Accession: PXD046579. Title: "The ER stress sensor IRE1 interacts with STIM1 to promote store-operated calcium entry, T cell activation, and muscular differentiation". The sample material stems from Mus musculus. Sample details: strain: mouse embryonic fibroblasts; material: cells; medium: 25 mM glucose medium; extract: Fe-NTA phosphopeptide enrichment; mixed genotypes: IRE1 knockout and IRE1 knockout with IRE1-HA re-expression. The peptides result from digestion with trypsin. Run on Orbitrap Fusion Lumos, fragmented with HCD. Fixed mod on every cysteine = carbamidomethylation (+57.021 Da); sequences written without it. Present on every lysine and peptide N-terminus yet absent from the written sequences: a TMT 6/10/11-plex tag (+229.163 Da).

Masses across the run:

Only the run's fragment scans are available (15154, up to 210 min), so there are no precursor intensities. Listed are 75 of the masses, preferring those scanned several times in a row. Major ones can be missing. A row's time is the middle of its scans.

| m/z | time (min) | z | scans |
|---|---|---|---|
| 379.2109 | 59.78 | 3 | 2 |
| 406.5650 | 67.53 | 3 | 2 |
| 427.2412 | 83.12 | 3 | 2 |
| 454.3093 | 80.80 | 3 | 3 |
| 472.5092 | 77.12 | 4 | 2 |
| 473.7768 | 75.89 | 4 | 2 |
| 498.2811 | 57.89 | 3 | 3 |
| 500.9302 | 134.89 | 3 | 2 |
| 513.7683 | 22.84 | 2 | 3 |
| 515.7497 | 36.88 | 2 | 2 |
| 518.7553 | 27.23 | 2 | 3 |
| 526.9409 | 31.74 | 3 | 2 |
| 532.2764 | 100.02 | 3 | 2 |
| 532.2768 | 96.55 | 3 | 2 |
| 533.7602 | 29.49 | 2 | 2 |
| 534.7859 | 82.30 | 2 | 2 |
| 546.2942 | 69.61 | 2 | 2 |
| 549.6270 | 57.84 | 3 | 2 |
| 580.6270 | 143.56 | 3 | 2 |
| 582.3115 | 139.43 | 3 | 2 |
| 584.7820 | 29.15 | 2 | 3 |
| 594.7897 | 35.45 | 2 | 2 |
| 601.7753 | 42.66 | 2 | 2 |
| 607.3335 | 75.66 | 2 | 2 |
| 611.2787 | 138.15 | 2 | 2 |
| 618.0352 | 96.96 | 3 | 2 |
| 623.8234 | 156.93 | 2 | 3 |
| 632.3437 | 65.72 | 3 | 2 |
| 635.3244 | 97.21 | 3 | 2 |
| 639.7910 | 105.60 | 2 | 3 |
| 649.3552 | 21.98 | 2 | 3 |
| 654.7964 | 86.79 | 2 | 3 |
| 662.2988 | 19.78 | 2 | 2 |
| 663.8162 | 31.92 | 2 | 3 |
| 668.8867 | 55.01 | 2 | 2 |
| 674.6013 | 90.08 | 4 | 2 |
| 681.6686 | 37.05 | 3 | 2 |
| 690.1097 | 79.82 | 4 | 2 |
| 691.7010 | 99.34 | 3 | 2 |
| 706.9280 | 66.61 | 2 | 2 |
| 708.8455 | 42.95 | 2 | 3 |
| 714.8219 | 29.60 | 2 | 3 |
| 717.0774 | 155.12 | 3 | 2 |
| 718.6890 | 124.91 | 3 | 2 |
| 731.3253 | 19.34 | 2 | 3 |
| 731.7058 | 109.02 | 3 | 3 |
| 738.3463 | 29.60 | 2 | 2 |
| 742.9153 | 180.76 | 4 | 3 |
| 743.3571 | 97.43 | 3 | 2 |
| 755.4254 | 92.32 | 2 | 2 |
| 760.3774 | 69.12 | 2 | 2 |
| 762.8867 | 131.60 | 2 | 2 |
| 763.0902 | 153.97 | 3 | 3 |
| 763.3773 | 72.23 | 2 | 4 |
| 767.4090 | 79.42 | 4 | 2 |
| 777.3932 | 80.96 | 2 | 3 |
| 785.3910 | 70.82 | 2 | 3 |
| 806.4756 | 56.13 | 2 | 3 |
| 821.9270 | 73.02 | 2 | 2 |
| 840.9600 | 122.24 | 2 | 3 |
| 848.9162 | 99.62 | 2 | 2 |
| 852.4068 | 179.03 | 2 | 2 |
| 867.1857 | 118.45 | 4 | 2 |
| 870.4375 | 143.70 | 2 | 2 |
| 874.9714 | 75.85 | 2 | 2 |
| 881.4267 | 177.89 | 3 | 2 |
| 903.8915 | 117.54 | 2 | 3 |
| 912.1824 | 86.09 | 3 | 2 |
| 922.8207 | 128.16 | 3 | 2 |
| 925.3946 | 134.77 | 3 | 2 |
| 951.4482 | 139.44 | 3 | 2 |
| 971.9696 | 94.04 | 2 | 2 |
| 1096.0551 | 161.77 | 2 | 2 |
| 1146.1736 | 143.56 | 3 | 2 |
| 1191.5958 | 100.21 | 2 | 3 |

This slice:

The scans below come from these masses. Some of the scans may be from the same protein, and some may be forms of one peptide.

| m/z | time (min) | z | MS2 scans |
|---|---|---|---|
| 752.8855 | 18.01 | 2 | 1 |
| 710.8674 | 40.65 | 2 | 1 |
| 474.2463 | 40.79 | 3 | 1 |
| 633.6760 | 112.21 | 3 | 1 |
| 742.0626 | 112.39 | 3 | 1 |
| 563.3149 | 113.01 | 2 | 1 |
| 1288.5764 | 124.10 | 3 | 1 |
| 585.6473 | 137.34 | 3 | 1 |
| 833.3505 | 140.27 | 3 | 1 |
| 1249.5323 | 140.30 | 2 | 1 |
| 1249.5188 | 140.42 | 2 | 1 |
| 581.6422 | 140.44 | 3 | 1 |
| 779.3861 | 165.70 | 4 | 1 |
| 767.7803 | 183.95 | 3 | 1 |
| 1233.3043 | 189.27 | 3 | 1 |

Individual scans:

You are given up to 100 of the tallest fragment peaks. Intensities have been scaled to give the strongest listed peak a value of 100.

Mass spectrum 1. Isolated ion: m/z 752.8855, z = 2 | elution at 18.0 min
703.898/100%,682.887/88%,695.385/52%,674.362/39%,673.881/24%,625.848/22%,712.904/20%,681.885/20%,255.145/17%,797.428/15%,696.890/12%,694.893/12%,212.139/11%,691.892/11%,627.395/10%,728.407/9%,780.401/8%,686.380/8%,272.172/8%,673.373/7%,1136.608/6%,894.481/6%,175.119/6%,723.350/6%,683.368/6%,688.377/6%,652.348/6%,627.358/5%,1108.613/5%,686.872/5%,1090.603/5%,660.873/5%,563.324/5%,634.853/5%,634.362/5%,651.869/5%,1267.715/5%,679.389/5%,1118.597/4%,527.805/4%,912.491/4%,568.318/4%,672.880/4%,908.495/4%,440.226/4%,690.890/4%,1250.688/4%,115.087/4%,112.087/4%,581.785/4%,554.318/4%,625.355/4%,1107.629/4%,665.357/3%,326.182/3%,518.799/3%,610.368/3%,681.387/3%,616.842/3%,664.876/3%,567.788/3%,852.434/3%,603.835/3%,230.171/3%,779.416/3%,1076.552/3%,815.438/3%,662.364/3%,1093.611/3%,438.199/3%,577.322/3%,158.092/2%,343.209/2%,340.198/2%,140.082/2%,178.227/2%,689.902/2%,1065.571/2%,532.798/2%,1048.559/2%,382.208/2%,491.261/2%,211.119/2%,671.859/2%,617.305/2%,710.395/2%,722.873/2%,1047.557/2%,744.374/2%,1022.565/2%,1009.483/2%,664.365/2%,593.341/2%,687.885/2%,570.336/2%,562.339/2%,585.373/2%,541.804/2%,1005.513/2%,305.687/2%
Candidate: S[+79.9663]SPVPYHRPR
Confidence: 0.25
Other possibilities: SS[+79.9663]PVPYHRPR [0.10]
The doubt is over which residue is modified.
Fragment annotation, taking the likeliest candidate:
- 175.119: y1 +R
- 272.172: y2 +P
- 728.407: y5 +YHR
- 1108.613: y9
- 617.305: b8^2
- 158.092: y1-NH3
- 255.145: y2-NH3
- 1090.603: y9-H2O
- 679.389: b5-H3PO4
- 568.318: b8-H3PO4^2
- 616.842: b9-H3PO4^2
- 703.898: p-H3PO4^2
- 744.374: p-NH3^2
- 112.087: imm. R-NH3
- 230.171: whole tag

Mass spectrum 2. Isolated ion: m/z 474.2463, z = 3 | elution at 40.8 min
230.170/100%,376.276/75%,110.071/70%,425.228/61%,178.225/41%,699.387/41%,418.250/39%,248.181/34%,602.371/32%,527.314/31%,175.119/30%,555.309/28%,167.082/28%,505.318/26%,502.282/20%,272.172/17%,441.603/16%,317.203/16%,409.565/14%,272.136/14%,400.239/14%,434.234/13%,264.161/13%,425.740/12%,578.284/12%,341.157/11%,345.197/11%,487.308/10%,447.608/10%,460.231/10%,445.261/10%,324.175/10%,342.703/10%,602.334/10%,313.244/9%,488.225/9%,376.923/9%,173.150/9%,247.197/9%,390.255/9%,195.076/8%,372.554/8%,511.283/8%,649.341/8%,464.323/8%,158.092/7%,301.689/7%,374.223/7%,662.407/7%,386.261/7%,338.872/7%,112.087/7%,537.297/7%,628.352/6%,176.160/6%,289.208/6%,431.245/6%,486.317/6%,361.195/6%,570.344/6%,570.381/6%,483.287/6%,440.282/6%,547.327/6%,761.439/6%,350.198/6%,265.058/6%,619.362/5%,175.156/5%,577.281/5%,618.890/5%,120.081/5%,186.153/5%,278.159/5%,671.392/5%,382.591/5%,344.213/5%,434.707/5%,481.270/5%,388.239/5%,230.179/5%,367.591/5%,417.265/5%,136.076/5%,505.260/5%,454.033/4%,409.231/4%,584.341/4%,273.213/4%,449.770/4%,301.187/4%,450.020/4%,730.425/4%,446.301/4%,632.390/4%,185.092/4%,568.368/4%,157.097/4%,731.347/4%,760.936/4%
Candidate: STHPS[+79.9663]PEK
Confidence: 0.99
Fragment annotation:
- 376.276: y1 +K
- 505.318: y2 +E
- 602.371: y3 +P
- 301.689: y3^2
- 317.203: b1 +S
- 418.250: b2 +T
- 555.309: b3 +H
- 278.159: b3^2
- 487.308: y2-H2O
- 671.392: y4-H3PO4
- 400.239: b2-H2O
- 537.297: b3-H2O
- 361.195: b5-H3PO4^2
- 289.208: a1
- 390.255: a2
- 527.314: a3
- 110.071: imm. H
- 230.170: whole tag

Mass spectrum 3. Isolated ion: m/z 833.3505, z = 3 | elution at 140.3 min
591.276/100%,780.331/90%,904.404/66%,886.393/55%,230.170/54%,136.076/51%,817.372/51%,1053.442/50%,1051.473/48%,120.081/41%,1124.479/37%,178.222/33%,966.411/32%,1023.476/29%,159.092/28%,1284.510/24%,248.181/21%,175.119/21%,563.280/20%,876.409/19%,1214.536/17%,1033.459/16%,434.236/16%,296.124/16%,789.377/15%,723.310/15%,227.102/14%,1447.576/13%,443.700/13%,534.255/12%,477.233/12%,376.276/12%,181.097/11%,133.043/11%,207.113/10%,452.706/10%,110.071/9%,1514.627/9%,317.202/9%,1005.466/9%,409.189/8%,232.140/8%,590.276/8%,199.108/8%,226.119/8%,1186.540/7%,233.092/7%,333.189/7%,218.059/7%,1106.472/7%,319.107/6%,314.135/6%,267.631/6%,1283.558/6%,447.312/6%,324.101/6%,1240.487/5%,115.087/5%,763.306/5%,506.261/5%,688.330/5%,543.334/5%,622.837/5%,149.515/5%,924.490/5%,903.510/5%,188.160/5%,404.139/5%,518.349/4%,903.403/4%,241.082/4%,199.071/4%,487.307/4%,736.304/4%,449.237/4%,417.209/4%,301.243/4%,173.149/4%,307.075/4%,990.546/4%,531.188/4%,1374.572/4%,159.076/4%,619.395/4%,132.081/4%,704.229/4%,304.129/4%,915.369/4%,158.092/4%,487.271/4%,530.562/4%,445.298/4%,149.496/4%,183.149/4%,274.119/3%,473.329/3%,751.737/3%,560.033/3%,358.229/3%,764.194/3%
Candidate: SCGGPESFYCASWGCETTGR
Confidence: 0.99
Fragment annotation:
- 175.119: y1 +R
- 232.140: y2 +G
- 333.189: y3 +T
- 434.236: y4 +T
- 563.280: y5 +E
- 723.310: y6 +C
- 780.331: y7 +G
- 966.411: y8 +W
- 1053.442: y9 +S
- 1124.479: y10 +A
- 1284.510: y11 +C
- 1447.576: y12 +Y
- 317.202: b1 +S
- 477.233: b2 +C
- 534.255: b3 +G
- 591.276: b4 +G
- 688.330: b5 +P
- 817.372: b6 +E
- 904.404: b7 +S
- 1051.473: b8 +F
- 1214.536: b9 +Y
- 1374.572: b10 +C
- 158.092: y1-NH3
- 417.209: y4-NH3
- 763.306: y7-NH3
- 1106.472: y10-H2O
- 886.393: b7-H2O
- 1033.459: b8-H2O
- 1514.627: b12-H2O
- 449.237: a2
- 506.261: a3
- 789.377: a6
- 876.409: a7
- 1023.476: a8
- 1186.540: a9
- 159.076: int(AS)
- 199.108: int(PE-CO)
- 218.059: int(CG)
- 227.102: int(PE)
- 274.119: int(SW)
- 296.124: int(PES-H2O)
- 314.135: int(PES)
- 319.107: int(CAS)
- 324.101: int(YC)
- 404.139: int(WGC)
- 120.081: imm. F
- 133.043: imm. C(cam)
- 136.076: imm. Y
- 159.092: imm. W
- 230.170: whole tag

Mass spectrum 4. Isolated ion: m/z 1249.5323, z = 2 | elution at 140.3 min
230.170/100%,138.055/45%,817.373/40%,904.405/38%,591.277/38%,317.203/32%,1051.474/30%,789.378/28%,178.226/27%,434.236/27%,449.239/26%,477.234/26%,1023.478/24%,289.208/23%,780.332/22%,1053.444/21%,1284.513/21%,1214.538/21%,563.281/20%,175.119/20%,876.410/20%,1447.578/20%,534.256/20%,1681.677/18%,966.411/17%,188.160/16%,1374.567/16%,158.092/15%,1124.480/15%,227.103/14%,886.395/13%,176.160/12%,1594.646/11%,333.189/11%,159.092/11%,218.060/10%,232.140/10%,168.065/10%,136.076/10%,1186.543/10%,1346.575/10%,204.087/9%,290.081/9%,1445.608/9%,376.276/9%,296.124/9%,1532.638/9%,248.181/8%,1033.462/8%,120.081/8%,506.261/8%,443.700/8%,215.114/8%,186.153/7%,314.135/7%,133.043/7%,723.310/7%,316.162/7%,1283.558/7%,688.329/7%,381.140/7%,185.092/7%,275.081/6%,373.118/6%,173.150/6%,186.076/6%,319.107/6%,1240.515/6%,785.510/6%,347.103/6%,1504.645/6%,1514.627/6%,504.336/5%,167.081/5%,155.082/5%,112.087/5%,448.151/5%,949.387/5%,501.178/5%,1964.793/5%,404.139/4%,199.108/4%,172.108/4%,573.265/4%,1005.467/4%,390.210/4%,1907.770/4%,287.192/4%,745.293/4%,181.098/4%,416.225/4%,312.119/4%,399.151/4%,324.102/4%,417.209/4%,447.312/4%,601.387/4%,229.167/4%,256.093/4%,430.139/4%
Same neutral mass as scan 3, at another charge and at about the same time. The peaks in common include scan 3's y5, y6, y7, y8, y9, y10, y11 and y12.
Candidate: SCGGPESFYCASWGCETTGR
Confidence: 0.90
Fragment annotation:
- 175.119: y1 +R
- 232.140: y2 +G
- 333.189: y3 +T
- 434.236: y4 +T
- 563.281: y5 +E
- 723.310: y6 +C
- 780.332: y7 +G
- 966.411: y8 +W
- 1053.444: y9 +S
- 1124.480: y10 +A
- 1284.513: y11 +C
- 1447.578: y12 +Y
- 1594.646: y13 +F
- 1681.677: y14 +S
- 1907.770: y16 +PE
- 1964.793: y17 +G
- 317.203: b1 +S
- 477.234: b2 +C
- 534.256: b3 +G
- 591.277: b4 +G
- 688.329: b5 +P
- 817.373: b6 +E
- 904.405: b7 +S
- 1051.474: b8 +F
- 1214.538: b9 +Y
- 1374.567: b10 +C
- 1445.608: b11 +A
- 1532.638: b12 +S
- 158.092: y1-NH3
- 215.114: y2-NH3
- 316.162: y3-NH3
- 416.225: y4-H2O
- 417.209: y4-NH3
- 949.387: y8-NH3
- 573.265: b4-H2O
- 886.395: b7-H2O
- 1033.462: b8-H2O
- 1514.627: b12-H2O
- 289.208: a1
- 449.239: a2
- 506.261: a3
- 789.378: a6
- 876.410: a7
- 1023.478: a8
- 1186.543: a9
- 1346.575: a10
- 1504.645: a12
- 1240.515: p-H2O^2
- 155.082: int(GP)
- 199.108: int(PE-CO)
- 218.060: int(CG)
- 227.103: int(PE)
- 275.081: int(CGG)
- 290.081: int(CE)
- 296.124: int(PES-H2O)
- 314.135: int(PES)
- 319.107: int(CAS)
- 324.102: int(YC)
- 347.103: int(GCE)
- 404.139: int(WGC)
- 448.151: int(GCET)
- 112.087: imm. R-NH3
- 120.081: imm. F
- 133.043: imm. C(cam)
- 136.076: imm. Y
- 159.092: imm. W
- 230.170: whole tag

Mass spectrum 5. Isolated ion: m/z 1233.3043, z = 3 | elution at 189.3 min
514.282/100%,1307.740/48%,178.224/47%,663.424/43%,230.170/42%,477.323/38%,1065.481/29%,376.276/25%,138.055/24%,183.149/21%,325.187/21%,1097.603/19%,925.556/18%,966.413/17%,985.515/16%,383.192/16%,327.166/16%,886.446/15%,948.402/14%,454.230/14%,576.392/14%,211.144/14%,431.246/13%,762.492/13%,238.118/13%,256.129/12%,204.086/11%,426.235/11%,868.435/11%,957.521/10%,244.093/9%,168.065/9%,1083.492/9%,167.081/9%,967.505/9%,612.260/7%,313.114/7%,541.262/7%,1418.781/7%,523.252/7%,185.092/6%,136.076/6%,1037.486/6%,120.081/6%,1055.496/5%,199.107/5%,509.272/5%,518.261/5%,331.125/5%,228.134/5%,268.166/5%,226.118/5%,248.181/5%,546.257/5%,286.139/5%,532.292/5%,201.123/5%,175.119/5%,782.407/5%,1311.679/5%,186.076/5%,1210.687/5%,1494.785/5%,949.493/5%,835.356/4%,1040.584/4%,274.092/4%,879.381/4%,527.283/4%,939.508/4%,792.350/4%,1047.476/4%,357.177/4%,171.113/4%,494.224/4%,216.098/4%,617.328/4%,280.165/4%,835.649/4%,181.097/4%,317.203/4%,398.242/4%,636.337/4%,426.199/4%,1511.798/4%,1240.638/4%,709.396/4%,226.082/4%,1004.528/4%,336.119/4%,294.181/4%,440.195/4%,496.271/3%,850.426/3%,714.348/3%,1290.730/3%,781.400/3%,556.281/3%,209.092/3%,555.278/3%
Candidate: SNT[+79.9663]PTSSVPSAAVTPLNESLQPLGDYVSVTK
Confidence: 0.95
Fragment annotation:
- 376.276: y1 +K
- 477.323: y2 +T
- 576.392: y3 +V
- 663.424: y4 +S
- 762.492: y5 +V
- 925.556: y6 +Y
- 1040.584: y7 +D
- 1097.603: y8 +G
- 1210.687: y9 +L
- 1307.740: y10 +P
- 317.203: b1 +S
- 431.246: b2 +N
- 612.260: b3 +T[+79.9663]
- 1083.492: b8
- 1418.781: y11-NH3
- 709.396: y11-H2O^2
- 514.282: b3-H3PO4
- 792.350: b5-H2O
- 879.381: b6-H2O
- 886.446: b7-H3PO4
- 966.413: b7-H2O
- 985.515: b8-H3PO4
- 1065.481: b8-H2O
- 1240.638: b11-H3PO4
- 1311.679: b12-H3PO4
- 1511.798: b14-H3PO4
- 1055.496: a8
- 167.081: int(PS-H2O)
- 171.113: int(AV)
- 181.097: int(PT-H2O)
- 183.149: int(PL-CO)
- 185.092: int(PS)
- 199.107: int(PT)
- 201.123: int(VT)
- 211.144: int(PL)
- 216.098: int(NE-CO)
- 226.082: int(NE-H2O)
- 226.118: int(QP)
- 228.134: int(LN)
- 238.118: int(PSA-H2O)
- 244.093: int(NE)
- 256.129: int(PSA)
- 268.166: int(PLG)
- 286.139: int(PTS)
- 313.114: int(NES-H2O)
- 325.187: int(PLN)
- 327.166: int(PSAA)
- 331.125: int(NES)
- 336.119: int(GDY)
- 357.177: int(LNE)
- 383.192: int(PLGD)
- 426.235: int(TPLN)
- 454.230: int(PLNE)
- 527.283: int(PSAAVT)
- 541.262: int(PLNES)
- 546.257: int(PLGDY)
- 136.076: imm. Y
- 230.170: whole tag

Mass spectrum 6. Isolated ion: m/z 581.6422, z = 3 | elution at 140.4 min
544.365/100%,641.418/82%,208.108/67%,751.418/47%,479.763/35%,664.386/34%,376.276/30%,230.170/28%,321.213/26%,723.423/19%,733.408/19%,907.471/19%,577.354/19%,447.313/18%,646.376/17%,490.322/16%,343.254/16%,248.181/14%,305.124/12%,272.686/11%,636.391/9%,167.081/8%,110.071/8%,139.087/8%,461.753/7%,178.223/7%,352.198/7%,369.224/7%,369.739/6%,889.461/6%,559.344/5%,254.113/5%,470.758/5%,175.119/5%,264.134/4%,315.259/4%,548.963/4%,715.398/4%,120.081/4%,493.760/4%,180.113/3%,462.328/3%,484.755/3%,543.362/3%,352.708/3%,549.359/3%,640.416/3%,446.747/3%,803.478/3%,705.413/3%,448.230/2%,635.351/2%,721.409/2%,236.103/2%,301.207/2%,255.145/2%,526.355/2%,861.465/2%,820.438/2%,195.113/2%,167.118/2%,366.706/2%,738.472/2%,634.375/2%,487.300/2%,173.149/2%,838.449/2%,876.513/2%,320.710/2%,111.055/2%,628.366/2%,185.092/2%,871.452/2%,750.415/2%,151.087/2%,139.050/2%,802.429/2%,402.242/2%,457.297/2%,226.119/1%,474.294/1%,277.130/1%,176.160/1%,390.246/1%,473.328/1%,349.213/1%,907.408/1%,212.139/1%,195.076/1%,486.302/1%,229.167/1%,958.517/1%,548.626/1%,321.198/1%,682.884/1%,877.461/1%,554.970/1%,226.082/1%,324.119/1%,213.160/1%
Candidate: LFSSSSS[+79.9663]PPPAK
Confidence: 0.98
Fragment annotation:
- 376.276: y1 +K
- 447.313: y2 +A
- 544.365: y3 +P
- 272.686: y3^2
- 641.418: y4 +P
- 321.213: y4^2
- 738.472: y5 +P
- 369.739: y5^2
- 343.254: b1 +L
- 490.322: b2 +F
- 577.354: b3 +S
- 664.386: b4 +S
- 751.418: b5 +S
- 838.449: b6 +S
- 526.355: y3-H2O
- 559.344: b3-H2O
- 646.376: b4-H2O
- 733.408: b5-H2O
- 820.438: b6-H2O
- 907.471: b7-H3PO4
- 315.259: a1
- 462.328: a2
- 549.359: a3
- 636.391: a4
- 723.423: a5
- 167.118: int(PP-CO)
- 195.113: int(PP)
- 120.081: imm. F
- 230.170: whole tag

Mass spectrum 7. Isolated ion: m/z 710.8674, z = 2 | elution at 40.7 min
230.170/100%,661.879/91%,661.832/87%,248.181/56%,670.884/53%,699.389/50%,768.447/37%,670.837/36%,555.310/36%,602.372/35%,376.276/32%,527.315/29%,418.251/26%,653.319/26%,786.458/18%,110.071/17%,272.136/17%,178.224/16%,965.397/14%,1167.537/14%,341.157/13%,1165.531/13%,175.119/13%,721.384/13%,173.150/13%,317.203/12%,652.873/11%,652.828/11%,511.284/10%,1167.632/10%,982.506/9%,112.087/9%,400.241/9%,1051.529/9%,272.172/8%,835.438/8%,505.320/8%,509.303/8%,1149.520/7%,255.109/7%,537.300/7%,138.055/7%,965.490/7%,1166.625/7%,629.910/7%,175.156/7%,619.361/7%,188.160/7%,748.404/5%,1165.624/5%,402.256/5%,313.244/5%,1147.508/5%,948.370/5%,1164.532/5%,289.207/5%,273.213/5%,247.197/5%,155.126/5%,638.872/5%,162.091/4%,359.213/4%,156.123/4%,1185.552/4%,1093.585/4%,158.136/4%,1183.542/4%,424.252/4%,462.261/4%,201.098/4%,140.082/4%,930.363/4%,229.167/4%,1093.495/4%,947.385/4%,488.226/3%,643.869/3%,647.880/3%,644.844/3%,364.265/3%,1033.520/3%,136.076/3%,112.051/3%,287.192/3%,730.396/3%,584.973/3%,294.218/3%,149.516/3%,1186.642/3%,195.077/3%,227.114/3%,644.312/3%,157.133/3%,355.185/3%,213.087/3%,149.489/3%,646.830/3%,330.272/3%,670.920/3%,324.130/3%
Same neutral mass as scan 2, in a different charge state and at about the same time. Shared peaks include that scan's b1, b2, b3, y1, y2 and y3.
Candidate: STHPS[+79.9663]PEK
Confidence: 0.99
Fragment annotation:
- 376.276: y1 +K
- 505.320: y2 +E
- 602.372: y3 +P
- 317.203: b1 +S
- 418.251: b2 +T
- 555.310: b3 +H
- 768.447: y5-H3PO4
- 400.241: b2-H2O
- 537.300: b3-H2O
- 721.384: b5-H3PO4
- 289.207: a1
- 527.315: a3
- 661.879: p-H3PO4^2
- 110.071: imm. H
- 230.170: whole tag

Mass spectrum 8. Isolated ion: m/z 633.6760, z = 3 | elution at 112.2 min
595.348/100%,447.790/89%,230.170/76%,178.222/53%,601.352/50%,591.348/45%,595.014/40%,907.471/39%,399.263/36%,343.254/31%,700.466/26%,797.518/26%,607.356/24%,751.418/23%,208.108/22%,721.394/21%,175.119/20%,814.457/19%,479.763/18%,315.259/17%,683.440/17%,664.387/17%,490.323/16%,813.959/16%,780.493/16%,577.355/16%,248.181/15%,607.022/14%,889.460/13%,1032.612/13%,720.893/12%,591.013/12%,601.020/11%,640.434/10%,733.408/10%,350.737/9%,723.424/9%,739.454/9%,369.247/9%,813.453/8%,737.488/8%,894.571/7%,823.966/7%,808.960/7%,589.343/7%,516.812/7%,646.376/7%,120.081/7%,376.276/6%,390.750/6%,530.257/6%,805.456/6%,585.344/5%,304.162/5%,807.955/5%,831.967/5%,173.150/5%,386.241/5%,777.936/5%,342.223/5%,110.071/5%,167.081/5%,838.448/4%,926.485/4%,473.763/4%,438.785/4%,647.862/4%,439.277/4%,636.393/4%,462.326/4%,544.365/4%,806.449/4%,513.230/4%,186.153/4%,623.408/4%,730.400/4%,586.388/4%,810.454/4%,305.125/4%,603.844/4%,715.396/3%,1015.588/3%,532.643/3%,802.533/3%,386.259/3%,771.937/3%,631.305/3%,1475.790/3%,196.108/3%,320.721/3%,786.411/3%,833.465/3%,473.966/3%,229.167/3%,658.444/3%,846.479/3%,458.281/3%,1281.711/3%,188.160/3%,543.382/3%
Compared with scan 6, the neutral mass is about 156.10 Da heavier. Recurring here: scan 6's b1, b2, b3, b4, b5 and b6. Moved by the same mass, divided by the ion's charge: scan 6's y3 to 700.466 (y4 here), y3^2 to 350.737 (y4^2 here), y4 to 797.518 (y5 here), y4^2 to 399.263 (y5^2 here), y5 to 894.571 (y6 here).
Candidate: LFSSSSS[+79.9663]PPPAKR
Confidence: 0.98
Fragment annotation:
- 175.119: y1 +R
- 700.466: y4 +PAK
- 350.737: y4^2
- 797.518: y5 +P
- 399.263: y5^2
- 894.571: y6 +P
- 447.790: y6^2
- 343.254: b1 +L
- 490.323: b2 +F
- 577.355: b3 +S
- 664.387: b4 +S
- 751.418: b5 +S
- 838.448: b6 +S
- 586.388: y3-NH3
- 683.440: y4-NH3
- 342.223: y4-NH3^2
- 780.493: y5-NH3
- 390.750: y5-NH3^2
- 439.277: y6-NH3^2
- 646.376: b4-H2O
- 733.408: b5-H2O
- 907.471: b7-H3PO4
- 813.959: b12-H3PO4^2
- 315.259: a1
- 462.326: a2
- 636.393: a4
- 723.424: a5
- 810.454: a6
- 601.020: p-H3PO4^3
- 623.408: int(PPAK)
- 120.081: imm. F
- 230.170: whole tag
- 814.457: b12-H3PO4^2 13C

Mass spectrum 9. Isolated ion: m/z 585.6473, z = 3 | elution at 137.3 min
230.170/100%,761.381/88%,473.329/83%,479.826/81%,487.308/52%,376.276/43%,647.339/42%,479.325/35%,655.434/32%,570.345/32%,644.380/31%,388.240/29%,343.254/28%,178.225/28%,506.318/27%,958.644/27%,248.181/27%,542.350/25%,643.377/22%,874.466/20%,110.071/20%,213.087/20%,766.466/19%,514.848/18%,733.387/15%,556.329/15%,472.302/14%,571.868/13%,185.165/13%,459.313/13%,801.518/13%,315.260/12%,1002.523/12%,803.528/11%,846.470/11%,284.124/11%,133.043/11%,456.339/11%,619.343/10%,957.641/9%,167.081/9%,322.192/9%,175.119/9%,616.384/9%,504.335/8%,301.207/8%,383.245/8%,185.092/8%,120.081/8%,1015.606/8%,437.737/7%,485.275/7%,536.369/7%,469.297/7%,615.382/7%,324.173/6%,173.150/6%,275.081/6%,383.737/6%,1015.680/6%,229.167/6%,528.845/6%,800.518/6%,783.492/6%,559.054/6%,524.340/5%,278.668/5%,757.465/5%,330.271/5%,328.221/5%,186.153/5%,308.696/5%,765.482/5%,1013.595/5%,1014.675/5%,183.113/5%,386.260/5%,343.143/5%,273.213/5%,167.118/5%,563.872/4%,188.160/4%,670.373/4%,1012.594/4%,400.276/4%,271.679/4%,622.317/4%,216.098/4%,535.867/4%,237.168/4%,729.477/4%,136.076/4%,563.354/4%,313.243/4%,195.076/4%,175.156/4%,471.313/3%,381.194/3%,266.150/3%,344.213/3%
Candidate: ASVCNLQIS[+79.9663]PK
Confidence: 0.99
Fragment annotation:
- 376.276: y1 +K
- 473.329: y2 +P
- 237.168: y2^2
- 301.207: b1 +A
- 388.240: b2 +S
- 487.308: b3 +V
- 647.339: b4 +C
- 761.381: b5 +N
- 874.466: b6 +L
- 1002.523: b7 +Q
- 542.350: y3-H3PO4
- 622.317: y3-H2O
- 271.679: y3-H3PO4^2
- 655.434: y4-H3PO4
- 328.221: y4-H3PO4^2
- 783.492: y5-H3PO4
- 469.297: b3-H2O
- 273.213: a1
- 459.313: a3
- 619.343: a4
- 733.387: a5
- 846.470: a6
- 133.043: imm. C(cam)
- 230.170: whole tag

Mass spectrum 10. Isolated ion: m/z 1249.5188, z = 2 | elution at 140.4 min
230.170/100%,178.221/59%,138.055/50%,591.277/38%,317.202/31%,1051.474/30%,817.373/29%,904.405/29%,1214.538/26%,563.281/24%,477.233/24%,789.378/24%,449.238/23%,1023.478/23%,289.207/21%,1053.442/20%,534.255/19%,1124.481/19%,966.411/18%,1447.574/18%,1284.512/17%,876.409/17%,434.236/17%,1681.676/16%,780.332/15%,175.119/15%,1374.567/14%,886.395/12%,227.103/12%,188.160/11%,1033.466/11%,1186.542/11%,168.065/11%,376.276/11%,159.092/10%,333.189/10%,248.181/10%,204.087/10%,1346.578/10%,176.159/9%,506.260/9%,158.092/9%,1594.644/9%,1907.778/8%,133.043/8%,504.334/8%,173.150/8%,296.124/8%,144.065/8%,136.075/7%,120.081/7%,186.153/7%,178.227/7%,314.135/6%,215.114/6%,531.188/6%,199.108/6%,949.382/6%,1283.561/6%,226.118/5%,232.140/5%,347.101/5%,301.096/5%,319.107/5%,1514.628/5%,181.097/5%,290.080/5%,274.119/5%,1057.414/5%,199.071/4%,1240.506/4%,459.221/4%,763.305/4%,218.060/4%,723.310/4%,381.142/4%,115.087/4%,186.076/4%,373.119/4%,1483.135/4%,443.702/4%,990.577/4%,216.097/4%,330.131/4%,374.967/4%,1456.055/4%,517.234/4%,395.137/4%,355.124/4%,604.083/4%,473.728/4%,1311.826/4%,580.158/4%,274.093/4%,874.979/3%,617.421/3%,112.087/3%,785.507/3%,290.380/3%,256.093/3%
The same neutral mass as scan 3, in a different charge state and at about the same time. The peaks in common include scan 3's y5, y6, y7, y8, y9, y10, y11 and y12.
Candidate: SCGGPESFYCASWGCETTGR
Confidence: 0.99
Fragment annotation:
- 175.119: y1 +R
- 232.140: y2 +G
- 333.189: y3 +T
- 434.236: y4 +T
- 563.281: y5 +E
- 723.310: y6 +C
- 780.332: y7 +G
- 966.411: y8 +W
- 1053.442: y9 +S
- 1124.481: y10 +A
- 1284.512: y11 +C
- 1447.574: y12 +Y
- 1594.644: y13 +F
- 1681.676: y14 +S
- 1907.778: y16 +PE
- 317.202: b1 +S
- 477.233: b2 +C
- 534.255: b3 +G
- 591.277: b4 +G
- 817.373: b6 +PE
- 904.405: b7 +S
- 1051.474: b8 +F
- 1214.538: b9 +Y
- 1374.567: b10 +C
- 158.092: y1-NH3
- 215.114: y2-NH3
- 763.305: y7-NH3
- 949.382: y8-NH3
- 459.221: b2-H2O
- 886.395: b7-H2O
- 1033.466: b8-H2O
- 1514.628: b12-H2O
- 289.207: a1
- 449.238: a2
- 506.260: a3
- 789.378: a6
- 876.409: a7
- 1023.478: a8
- 1186.542: a9
- 1346.578: a10
- 199.108: int(PE-CO)
- 218.060: int(CG)
- 227.103: int(PE)
- 274.119: int(SW)
- 290.080: int(CE)
- 296.124: int(PES-H2O)
- 301.096: int(CAS-H2O)
- 314.135: int(PES)
- 319.107: int(CAS)
- 347.101: int(GCE)
- 395.137: int(YCA)
- 112.087: imm. R-NH3
- 120.081: imm. F
- 133.043: imm. C(cam)
- 136.075: imm. Y
- 159.092: imm. W
- 230.170: whole tag

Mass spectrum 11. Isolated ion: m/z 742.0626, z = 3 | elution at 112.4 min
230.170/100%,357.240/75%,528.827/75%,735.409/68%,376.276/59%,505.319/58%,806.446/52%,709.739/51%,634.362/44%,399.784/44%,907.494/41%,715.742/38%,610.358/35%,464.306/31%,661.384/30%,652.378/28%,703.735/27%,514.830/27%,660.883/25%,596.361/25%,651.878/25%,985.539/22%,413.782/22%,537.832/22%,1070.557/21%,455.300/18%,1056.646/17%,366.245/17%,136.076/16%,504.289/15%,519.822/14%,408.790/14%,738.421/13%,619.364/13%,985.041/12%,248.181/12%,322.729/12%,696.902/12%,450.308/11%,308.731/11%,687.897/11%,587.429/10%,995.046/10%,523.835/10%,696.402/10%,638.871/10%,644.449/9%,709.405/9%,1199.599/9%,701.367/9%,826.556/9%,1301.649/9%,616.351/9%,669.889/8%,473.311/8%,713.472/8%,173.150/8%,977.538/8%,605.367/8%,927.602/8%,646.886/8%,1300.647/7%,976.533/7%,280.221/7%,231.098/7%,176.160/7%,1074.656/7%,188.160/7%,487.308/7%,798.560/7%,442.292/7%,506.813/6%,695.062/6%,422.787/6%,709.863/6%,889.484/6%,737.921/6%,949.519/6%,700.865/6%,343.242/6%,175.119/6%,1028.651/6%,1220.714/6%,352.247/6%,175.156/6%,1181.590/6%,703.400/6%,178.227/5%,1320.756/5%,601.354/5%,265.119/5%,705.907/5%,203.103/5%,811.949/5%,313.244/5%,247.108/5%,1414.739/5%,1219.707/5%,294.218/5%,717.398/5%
Candidate: KGS[+79.9663]ITEYTATEEK
Confidence: 0.95
Fragment annotation:
- 376.276: y1 +K
- 505.319: y2 +E
- 634.362: y3 +E
- 735.409: y4 +T
- 806.446: y5 +A
- 907.494: y6 +T
- 1070.557: y7 +Y
- 1199.599: y8 +E
- 1300.647: y9 +T
- 587.429: b1 +K
- 294.218: b1^2
- 644.449: b2 +G
- 322.729: b2^2
- 487.308: y2-H2O
- 616.351: y3-H2O
- 717.398: y4-H2O
- 889.484: y6-H2O
- 1181.590: y8-H2O
- 713.472: b3-H3PO4
- 357.240: b3-H3PO4^2
- 826.556: b4-H3PO4
- 413.782: b4-H3PO4^2
- 927.602: b5-H3PO4
- 464.306: b5-H3PO4^2
- 504.289: b5-H2O^2
- 1056.646: b6-H3PO4
- 528.827: b6-H3PO4^2
- 1219.707: b7-H3PO4
- 610.358: b7-H3PO4^2
- 1320.756: b8-H3PO4
- 660.883: b8-H3PO4^2
- 700.865: b8-H2O^2
- 696.402: b9-H3PO4^2
- 709.405: p-H3PO4^3
- 203.103: int(TE-CO)
- 231.098: int(TE)
- 247.108: int(YT-H2O)
- 265.119: int(YT)
- 136.076: imm. Y
- 230.170: whole tag
- 661.384: b8-H3PO4^2 13C
- 696.902: b9-H3PO4^2 13C
- 701.367: b8-H2O^2 13C
- 1220.714: b7-H3PO4 13C
- 1301.649: y9 13C

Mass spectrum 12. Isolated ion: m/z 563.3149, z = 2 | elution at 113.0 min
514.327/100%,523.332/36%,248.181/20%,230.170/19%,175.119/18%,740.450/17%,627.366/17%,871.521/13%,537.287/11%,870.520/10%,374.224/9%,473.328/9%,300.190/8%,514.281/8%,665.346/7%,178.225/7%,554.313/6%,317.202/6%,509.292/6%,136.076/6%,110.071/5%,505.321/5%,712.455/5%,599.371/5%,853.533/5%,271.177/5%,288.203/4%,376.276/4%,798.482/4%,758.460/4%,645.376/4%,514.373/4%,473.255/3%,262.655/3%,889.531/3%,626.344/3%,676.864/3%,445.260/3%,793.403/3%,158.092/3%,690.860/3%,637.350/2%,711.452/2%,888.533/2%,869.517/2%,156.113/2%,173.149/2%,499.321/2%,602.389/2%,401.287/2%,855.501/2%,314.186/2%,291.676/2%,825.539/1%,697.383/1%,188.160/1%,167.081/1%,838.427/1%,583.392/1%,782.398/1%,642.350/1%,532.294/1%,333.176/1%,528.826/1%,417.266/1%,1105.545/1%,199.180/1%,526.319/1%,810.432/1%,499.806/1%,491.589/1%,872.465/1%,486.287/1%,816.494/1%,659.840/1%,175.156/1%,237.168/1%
Candidate: SQS[+79.9663]LIIR
Confidence: 0.85
Other possibilities: SQS[+79.9663]LLLR [0.10]
Leucine and isoleucine cannot be told apart here.
Fragment annotation, taking the likeliest candidate:
- 175.119: y1 +R
- 288.203: y2 +I
- 401.287: y3 +I
- 514.373: y4 +L
- 317.202: b1 +S
- 445.260: b2 +Q
- 838.427: b5 +S[+79.9663]LI
- 158.092: y1-NH3
- 271.177: y2-NH3
- 583.392: y5-H3PO4
- 711.452: y6-H3PO4
- 514.281: b3-H3PO4
- 627.366: b4-H3PO4
- 740.450: b5-H3PO4
- 853.533: b6-H3PO4
- 417.266: a2
- 810.432: a5
- 514.327: p-H3PO4^2
- 554.313: p-H2O^2
- 230.170: whole tag

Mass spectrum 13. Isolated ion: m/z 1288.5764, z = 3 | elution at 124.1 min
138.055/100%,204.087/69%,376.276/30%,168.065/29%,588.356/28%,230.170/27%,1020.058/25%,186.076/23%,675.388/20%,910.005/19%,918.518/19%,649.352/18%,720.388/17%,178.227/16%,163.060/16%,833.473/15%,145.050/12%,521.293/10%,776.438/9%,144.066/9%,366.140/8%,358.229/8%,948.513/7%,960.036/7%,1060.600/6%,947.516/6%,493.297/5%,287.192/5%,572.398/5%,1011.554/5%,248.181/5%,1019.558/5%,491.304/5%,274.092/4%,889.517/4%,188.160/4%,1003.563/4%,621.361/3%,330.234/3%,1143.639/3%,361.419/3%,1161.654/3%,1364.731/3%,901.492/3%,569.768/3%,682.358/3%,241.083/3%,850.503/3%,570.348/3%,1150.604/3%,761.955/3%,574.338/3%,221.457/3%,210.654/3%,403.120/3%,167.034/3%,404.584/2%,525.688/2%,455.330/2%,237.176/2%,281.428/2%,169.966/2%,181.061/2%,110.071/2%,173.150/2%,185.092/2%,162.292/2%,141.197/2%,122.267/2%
Candidate: GAYQALN[+2026.6870]LTSPDK isolated at M+1
Confidence: 0.90
Fragment annotation:
- 376.276: y1 +K
- 491.304: y2 +D
- 588.356: y3 +P
- 675.388: y4 +S
- 776.438: y5 +T
- 889.517: y6 +L
- 1003.563: y7 +N
- 287.192: b1 +G
- 358.229: b2 +A
- 521.293: b3 +Y
- 649.352: b4 +Q
- 720.388: b5 +A
- 833.473: b6 +L
- 947.516: b7 +N
- 1060.600: b8 +L
- 1161.654: b9 +T
- 570.348: y3-H2O
- 1143.639: b9-H2O
- 330.234: a2
- 493.297: a3
- 621.361: a4
- 138.055: oxonium HexNAc fragment
- 144.066: oxonium HexNAc fragment
- 168.065: oxonium HexNAc-2H2O
- 186.076: oxonium HexNAc-H2O
- 204.087: oxonium HexNAc
- 366.140: oxonium HexHexNAc
- 918.518: Y0^2
- 1020.058: Y1^2
- 185.092: int(SP)
- 230.170: whole tag
- 948.513: b7 13C

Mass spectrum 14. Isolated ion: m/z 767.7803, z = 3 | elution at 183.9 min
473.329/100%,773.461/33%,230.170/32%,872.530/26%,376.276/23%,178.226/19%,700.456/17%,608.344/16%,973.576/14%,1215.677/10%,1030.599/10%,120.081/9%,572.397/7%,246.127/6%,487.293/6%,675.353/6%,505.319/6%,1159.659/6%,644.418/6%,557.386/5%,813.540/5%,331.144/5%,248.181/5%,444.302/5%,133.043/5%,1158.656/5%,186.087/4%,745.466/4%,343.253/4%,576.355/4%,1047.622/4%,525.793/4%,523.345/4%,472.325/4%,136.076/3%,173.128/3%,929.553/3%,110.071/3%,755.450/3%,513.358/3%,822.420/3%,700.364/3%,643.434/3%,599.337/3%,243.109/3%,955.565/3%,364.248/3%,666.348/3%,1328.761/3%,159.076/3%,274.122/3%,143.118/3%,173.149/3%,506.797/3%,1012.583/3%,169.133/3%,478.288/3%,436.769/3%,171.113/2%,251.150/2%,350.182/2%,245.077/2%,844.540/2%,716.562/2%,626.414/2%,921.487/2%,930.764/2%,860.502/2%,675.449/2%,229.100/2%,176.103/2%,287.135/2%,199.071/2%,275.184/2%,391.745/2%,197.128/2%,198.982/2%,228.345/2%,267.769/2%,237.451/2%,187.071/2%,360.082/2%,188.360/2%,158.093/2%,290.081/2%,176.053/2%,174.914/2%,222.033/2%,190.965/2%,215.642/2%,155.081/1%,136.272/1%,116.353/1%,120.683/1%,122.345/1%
Candidate: LTLSEVTGQGLCIGAVPK
Confidence: 0.99
Fragment annotation:
- 376.276: y1 +K
- 473.329: y2 +P
- 572.397: y3 +V
- 643.434: y4 +A
- 700.456: y5 +G
- 813.540: y6 +I
- 487.293: y7^2 +C
- 343.253: b1 +L
- 444.302: b2 +T
- 557.386: b3 +L
- 644.418: b4 +S
- 773.461: b5 +E
- 872.530: b6 +V
- 973.576: b7 +T
- 1030.599: b8 +G
- 1158.656: b9 +Q
- 1215.677: b10 +G
- 1328.761: b11 +L
- 626.414: b4-H2O
- 755.450: b5-H2O
- 955.565: b7-H2O
- 1012.583: b8-H2O
- 745.466: a5
- 844.540: a6
- 143.118: int(GL-CO)
- 158.093: int(GQ-CO)
- 159.076: int(TG)
- 169.133: int(VP-CO)
- 171.113: int(GL)
- 186.087: int(GQ)
- 197.128: int(VP)
- 243.109: int(GQG)
- 246.127: int(LC-CO)
- 274.122: int(LC)
- 287.135: int(TGQ)
- 331.144: int(GLC)
- 133.043: imm. C(cam)
- 230.170: whole tag
- 1159.659: b9 13C

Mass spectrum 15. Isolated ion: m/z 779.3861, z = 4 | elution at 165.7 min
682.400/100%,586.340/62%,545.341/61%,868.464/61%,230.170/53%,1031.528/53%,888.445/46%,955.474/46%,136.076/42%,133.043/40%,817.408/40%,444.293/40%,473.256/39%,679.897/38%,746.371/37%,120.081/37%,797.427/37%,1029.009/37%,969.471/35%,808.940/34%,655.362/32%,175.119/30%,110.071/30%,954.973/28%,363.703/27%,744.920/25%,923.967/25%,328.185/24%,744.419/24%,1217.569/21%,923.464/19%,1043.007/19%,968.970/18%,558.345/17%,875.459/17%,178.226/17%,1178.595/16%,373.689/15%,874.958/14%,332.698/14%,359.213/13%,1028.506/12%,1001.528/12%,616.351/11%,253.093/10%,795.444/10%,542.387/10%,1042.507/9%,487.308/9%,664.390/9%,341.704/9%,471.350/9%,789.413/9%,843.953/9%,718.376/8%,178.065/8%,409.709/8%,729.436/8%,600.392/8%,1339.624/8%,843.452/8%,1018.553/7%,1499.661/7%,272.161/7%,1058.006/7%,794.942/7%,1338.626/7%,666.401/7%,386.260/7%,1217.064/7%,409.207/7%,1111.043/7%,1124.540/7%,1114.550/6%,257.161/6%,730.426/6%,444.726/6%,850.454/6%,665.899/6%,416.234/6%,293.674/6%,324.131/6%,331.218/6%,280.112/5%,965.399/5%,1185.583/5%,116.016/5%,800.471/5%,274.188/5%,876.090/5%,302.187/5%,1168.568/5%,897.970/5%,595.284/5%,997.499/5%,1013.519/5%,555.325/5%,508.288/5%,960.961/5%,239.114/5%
Candidate: EGGLCAALKEECCFYADHTGLVR
Confidence: 0.90
Other possibilities: EGGLCAALKEECCFYADHTGIVR [0.05]
Leucine and isoleucine cannot be told apart here.
Fragment annotation, taking the likeliest candidate:
- 175.119: y1 +R
- 274.188: y2 +V
- 444.293: y4 +GL
- 545.341: y5 +T
- 682.400: y6 +H
- 341.704: y6^2
- 797.427: y7 +D
- 868.464: y8 +A
- 1031.528: y9 +Y
- 1178.595: y10 +F
- 1338.626: y11 +C
- 359.213: b1 +E
- 416.234: b2 +G
- 473.256: b3 +G
- 586.340: b4 +L
- 746.371: b5 +C
- 817.408: b6 +A
- 888.445: b7 +A
- 1001.528: b8 +L
- 679.897: b9^2 +K
- 744.419: b10^2 +E
- 808.940: b11^2 +E
- 968.970: b13^2 +CC
- 1042.507: b14^2 +F
- 1217.064: b17^2 +YAD
- 257.161: y2-NH3
- 664.390: y6-H2O
- 332.698: y6-H2O^2
- 850.454: y8-H2O
- 1013.519: y9-H2O
- 331.218: a1
- 558.345: a4
- 718.376: a5
- 789.413: a6
- 239.114: int(HT)
- 253.093: int(DH)
- 272.161: int(TGL)
- 324.131: int(ADH)
- 471.350: int(LK)
- 487.308: int(KE)
- 542.387: int(ALK)
- 600.392: int(LKE)
- 616.351: int(KEE)
- 729.436: int(LKEE)
- 110.071: imm. H
- 120.081: imm. F
- 133.043: imm. C(cam)
- 136.076: imm. Y
- 230.170: whole tag
- 744.920: b10^2 13C
- 969.471: b13^2 13C
- 1043.007: b14^2 13C
- 1339.624: y11 13C

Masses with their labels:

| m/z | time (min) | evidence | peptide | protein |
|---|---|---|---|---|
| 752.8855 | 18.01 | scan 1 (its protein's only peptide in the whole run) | S[+79.9663]SPVPYHRPR (only a guess) | Ppm1m, if the peptide is right (rests on one peptide) |
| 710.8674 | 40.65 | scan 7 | STHPS[+79.9663]PEK | Mapk8ip3 |
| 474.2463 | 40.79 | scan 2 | STHPS[+79.9663]PEK | Mapk8ip3 |
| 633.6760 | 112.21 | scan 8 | LFSSSSS[+79.9663]PPPAKR | Mapk8ip3 |
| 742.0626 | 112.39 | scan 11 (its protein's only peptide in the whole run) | KGS[+79.9663]ITEYTATEEK | Bnip2 (rests on one peptide) |
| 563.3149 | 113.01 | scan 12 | SQS[+79.9663]LIIR | Pik3c2a (or a close relative) |
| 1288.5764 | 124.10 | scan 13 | GAYQALN[+2026.6870]LTSPDK isolated at M+1 | env |
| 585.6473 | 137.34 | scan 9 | ASVCNLQIS[+79.9663]PK | Pik3c2a |
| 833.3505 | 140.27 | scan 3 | SCGGPESFYCASWGCETTGR | env |
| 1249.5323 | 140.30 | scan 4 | SCGGPESFYCASWGCETTGR | env |
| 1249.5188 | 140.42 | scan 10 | SCGGPESFYCASWGCETTGR | env |
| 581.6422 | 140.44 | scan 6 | LFSSSSS[+79.9663]PPPAK | Mapk8ip3 |
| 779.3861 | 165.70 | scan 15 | EGGLCAALKEECCFYADHTGLVR | env |
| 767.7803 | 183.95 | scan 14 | LTLSEVTGQGLCIGAVPK | env |
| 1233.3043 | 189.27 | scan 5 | SNT[+79.9663]PTSSVPSAAVTPLNESLQPLGDYVSVTK | Mapk8ip3 |

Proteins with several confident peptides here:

- Scans 2, 5, 6, 7 and 8: 4 peptides of C-Jun-amino-terminal kinase-interacting protein 3 (Mapk8ip3, Q9ESN9). These scans cover residues 274-304, 580-592 and 751-758 of its 1337 residues.
- Scans 3, 4, 10, 13, 14 and 15: 4 peptides of Envelope glycoprotein (env, Q60589). These scans cover residues 163-182, 321-333, 375-392 and 552-574 of its 669 residues.
- Scans 9 and 12: 2 peptides of Phosphatidylinositol 4-phosphate 3-kinase C2 domain-containing subunit alpha (Pik3c2a, Q61194). These scans cover residues 253-263 and 337-343 of its 1686 residues. 1 of the peptides could also come from a close relative.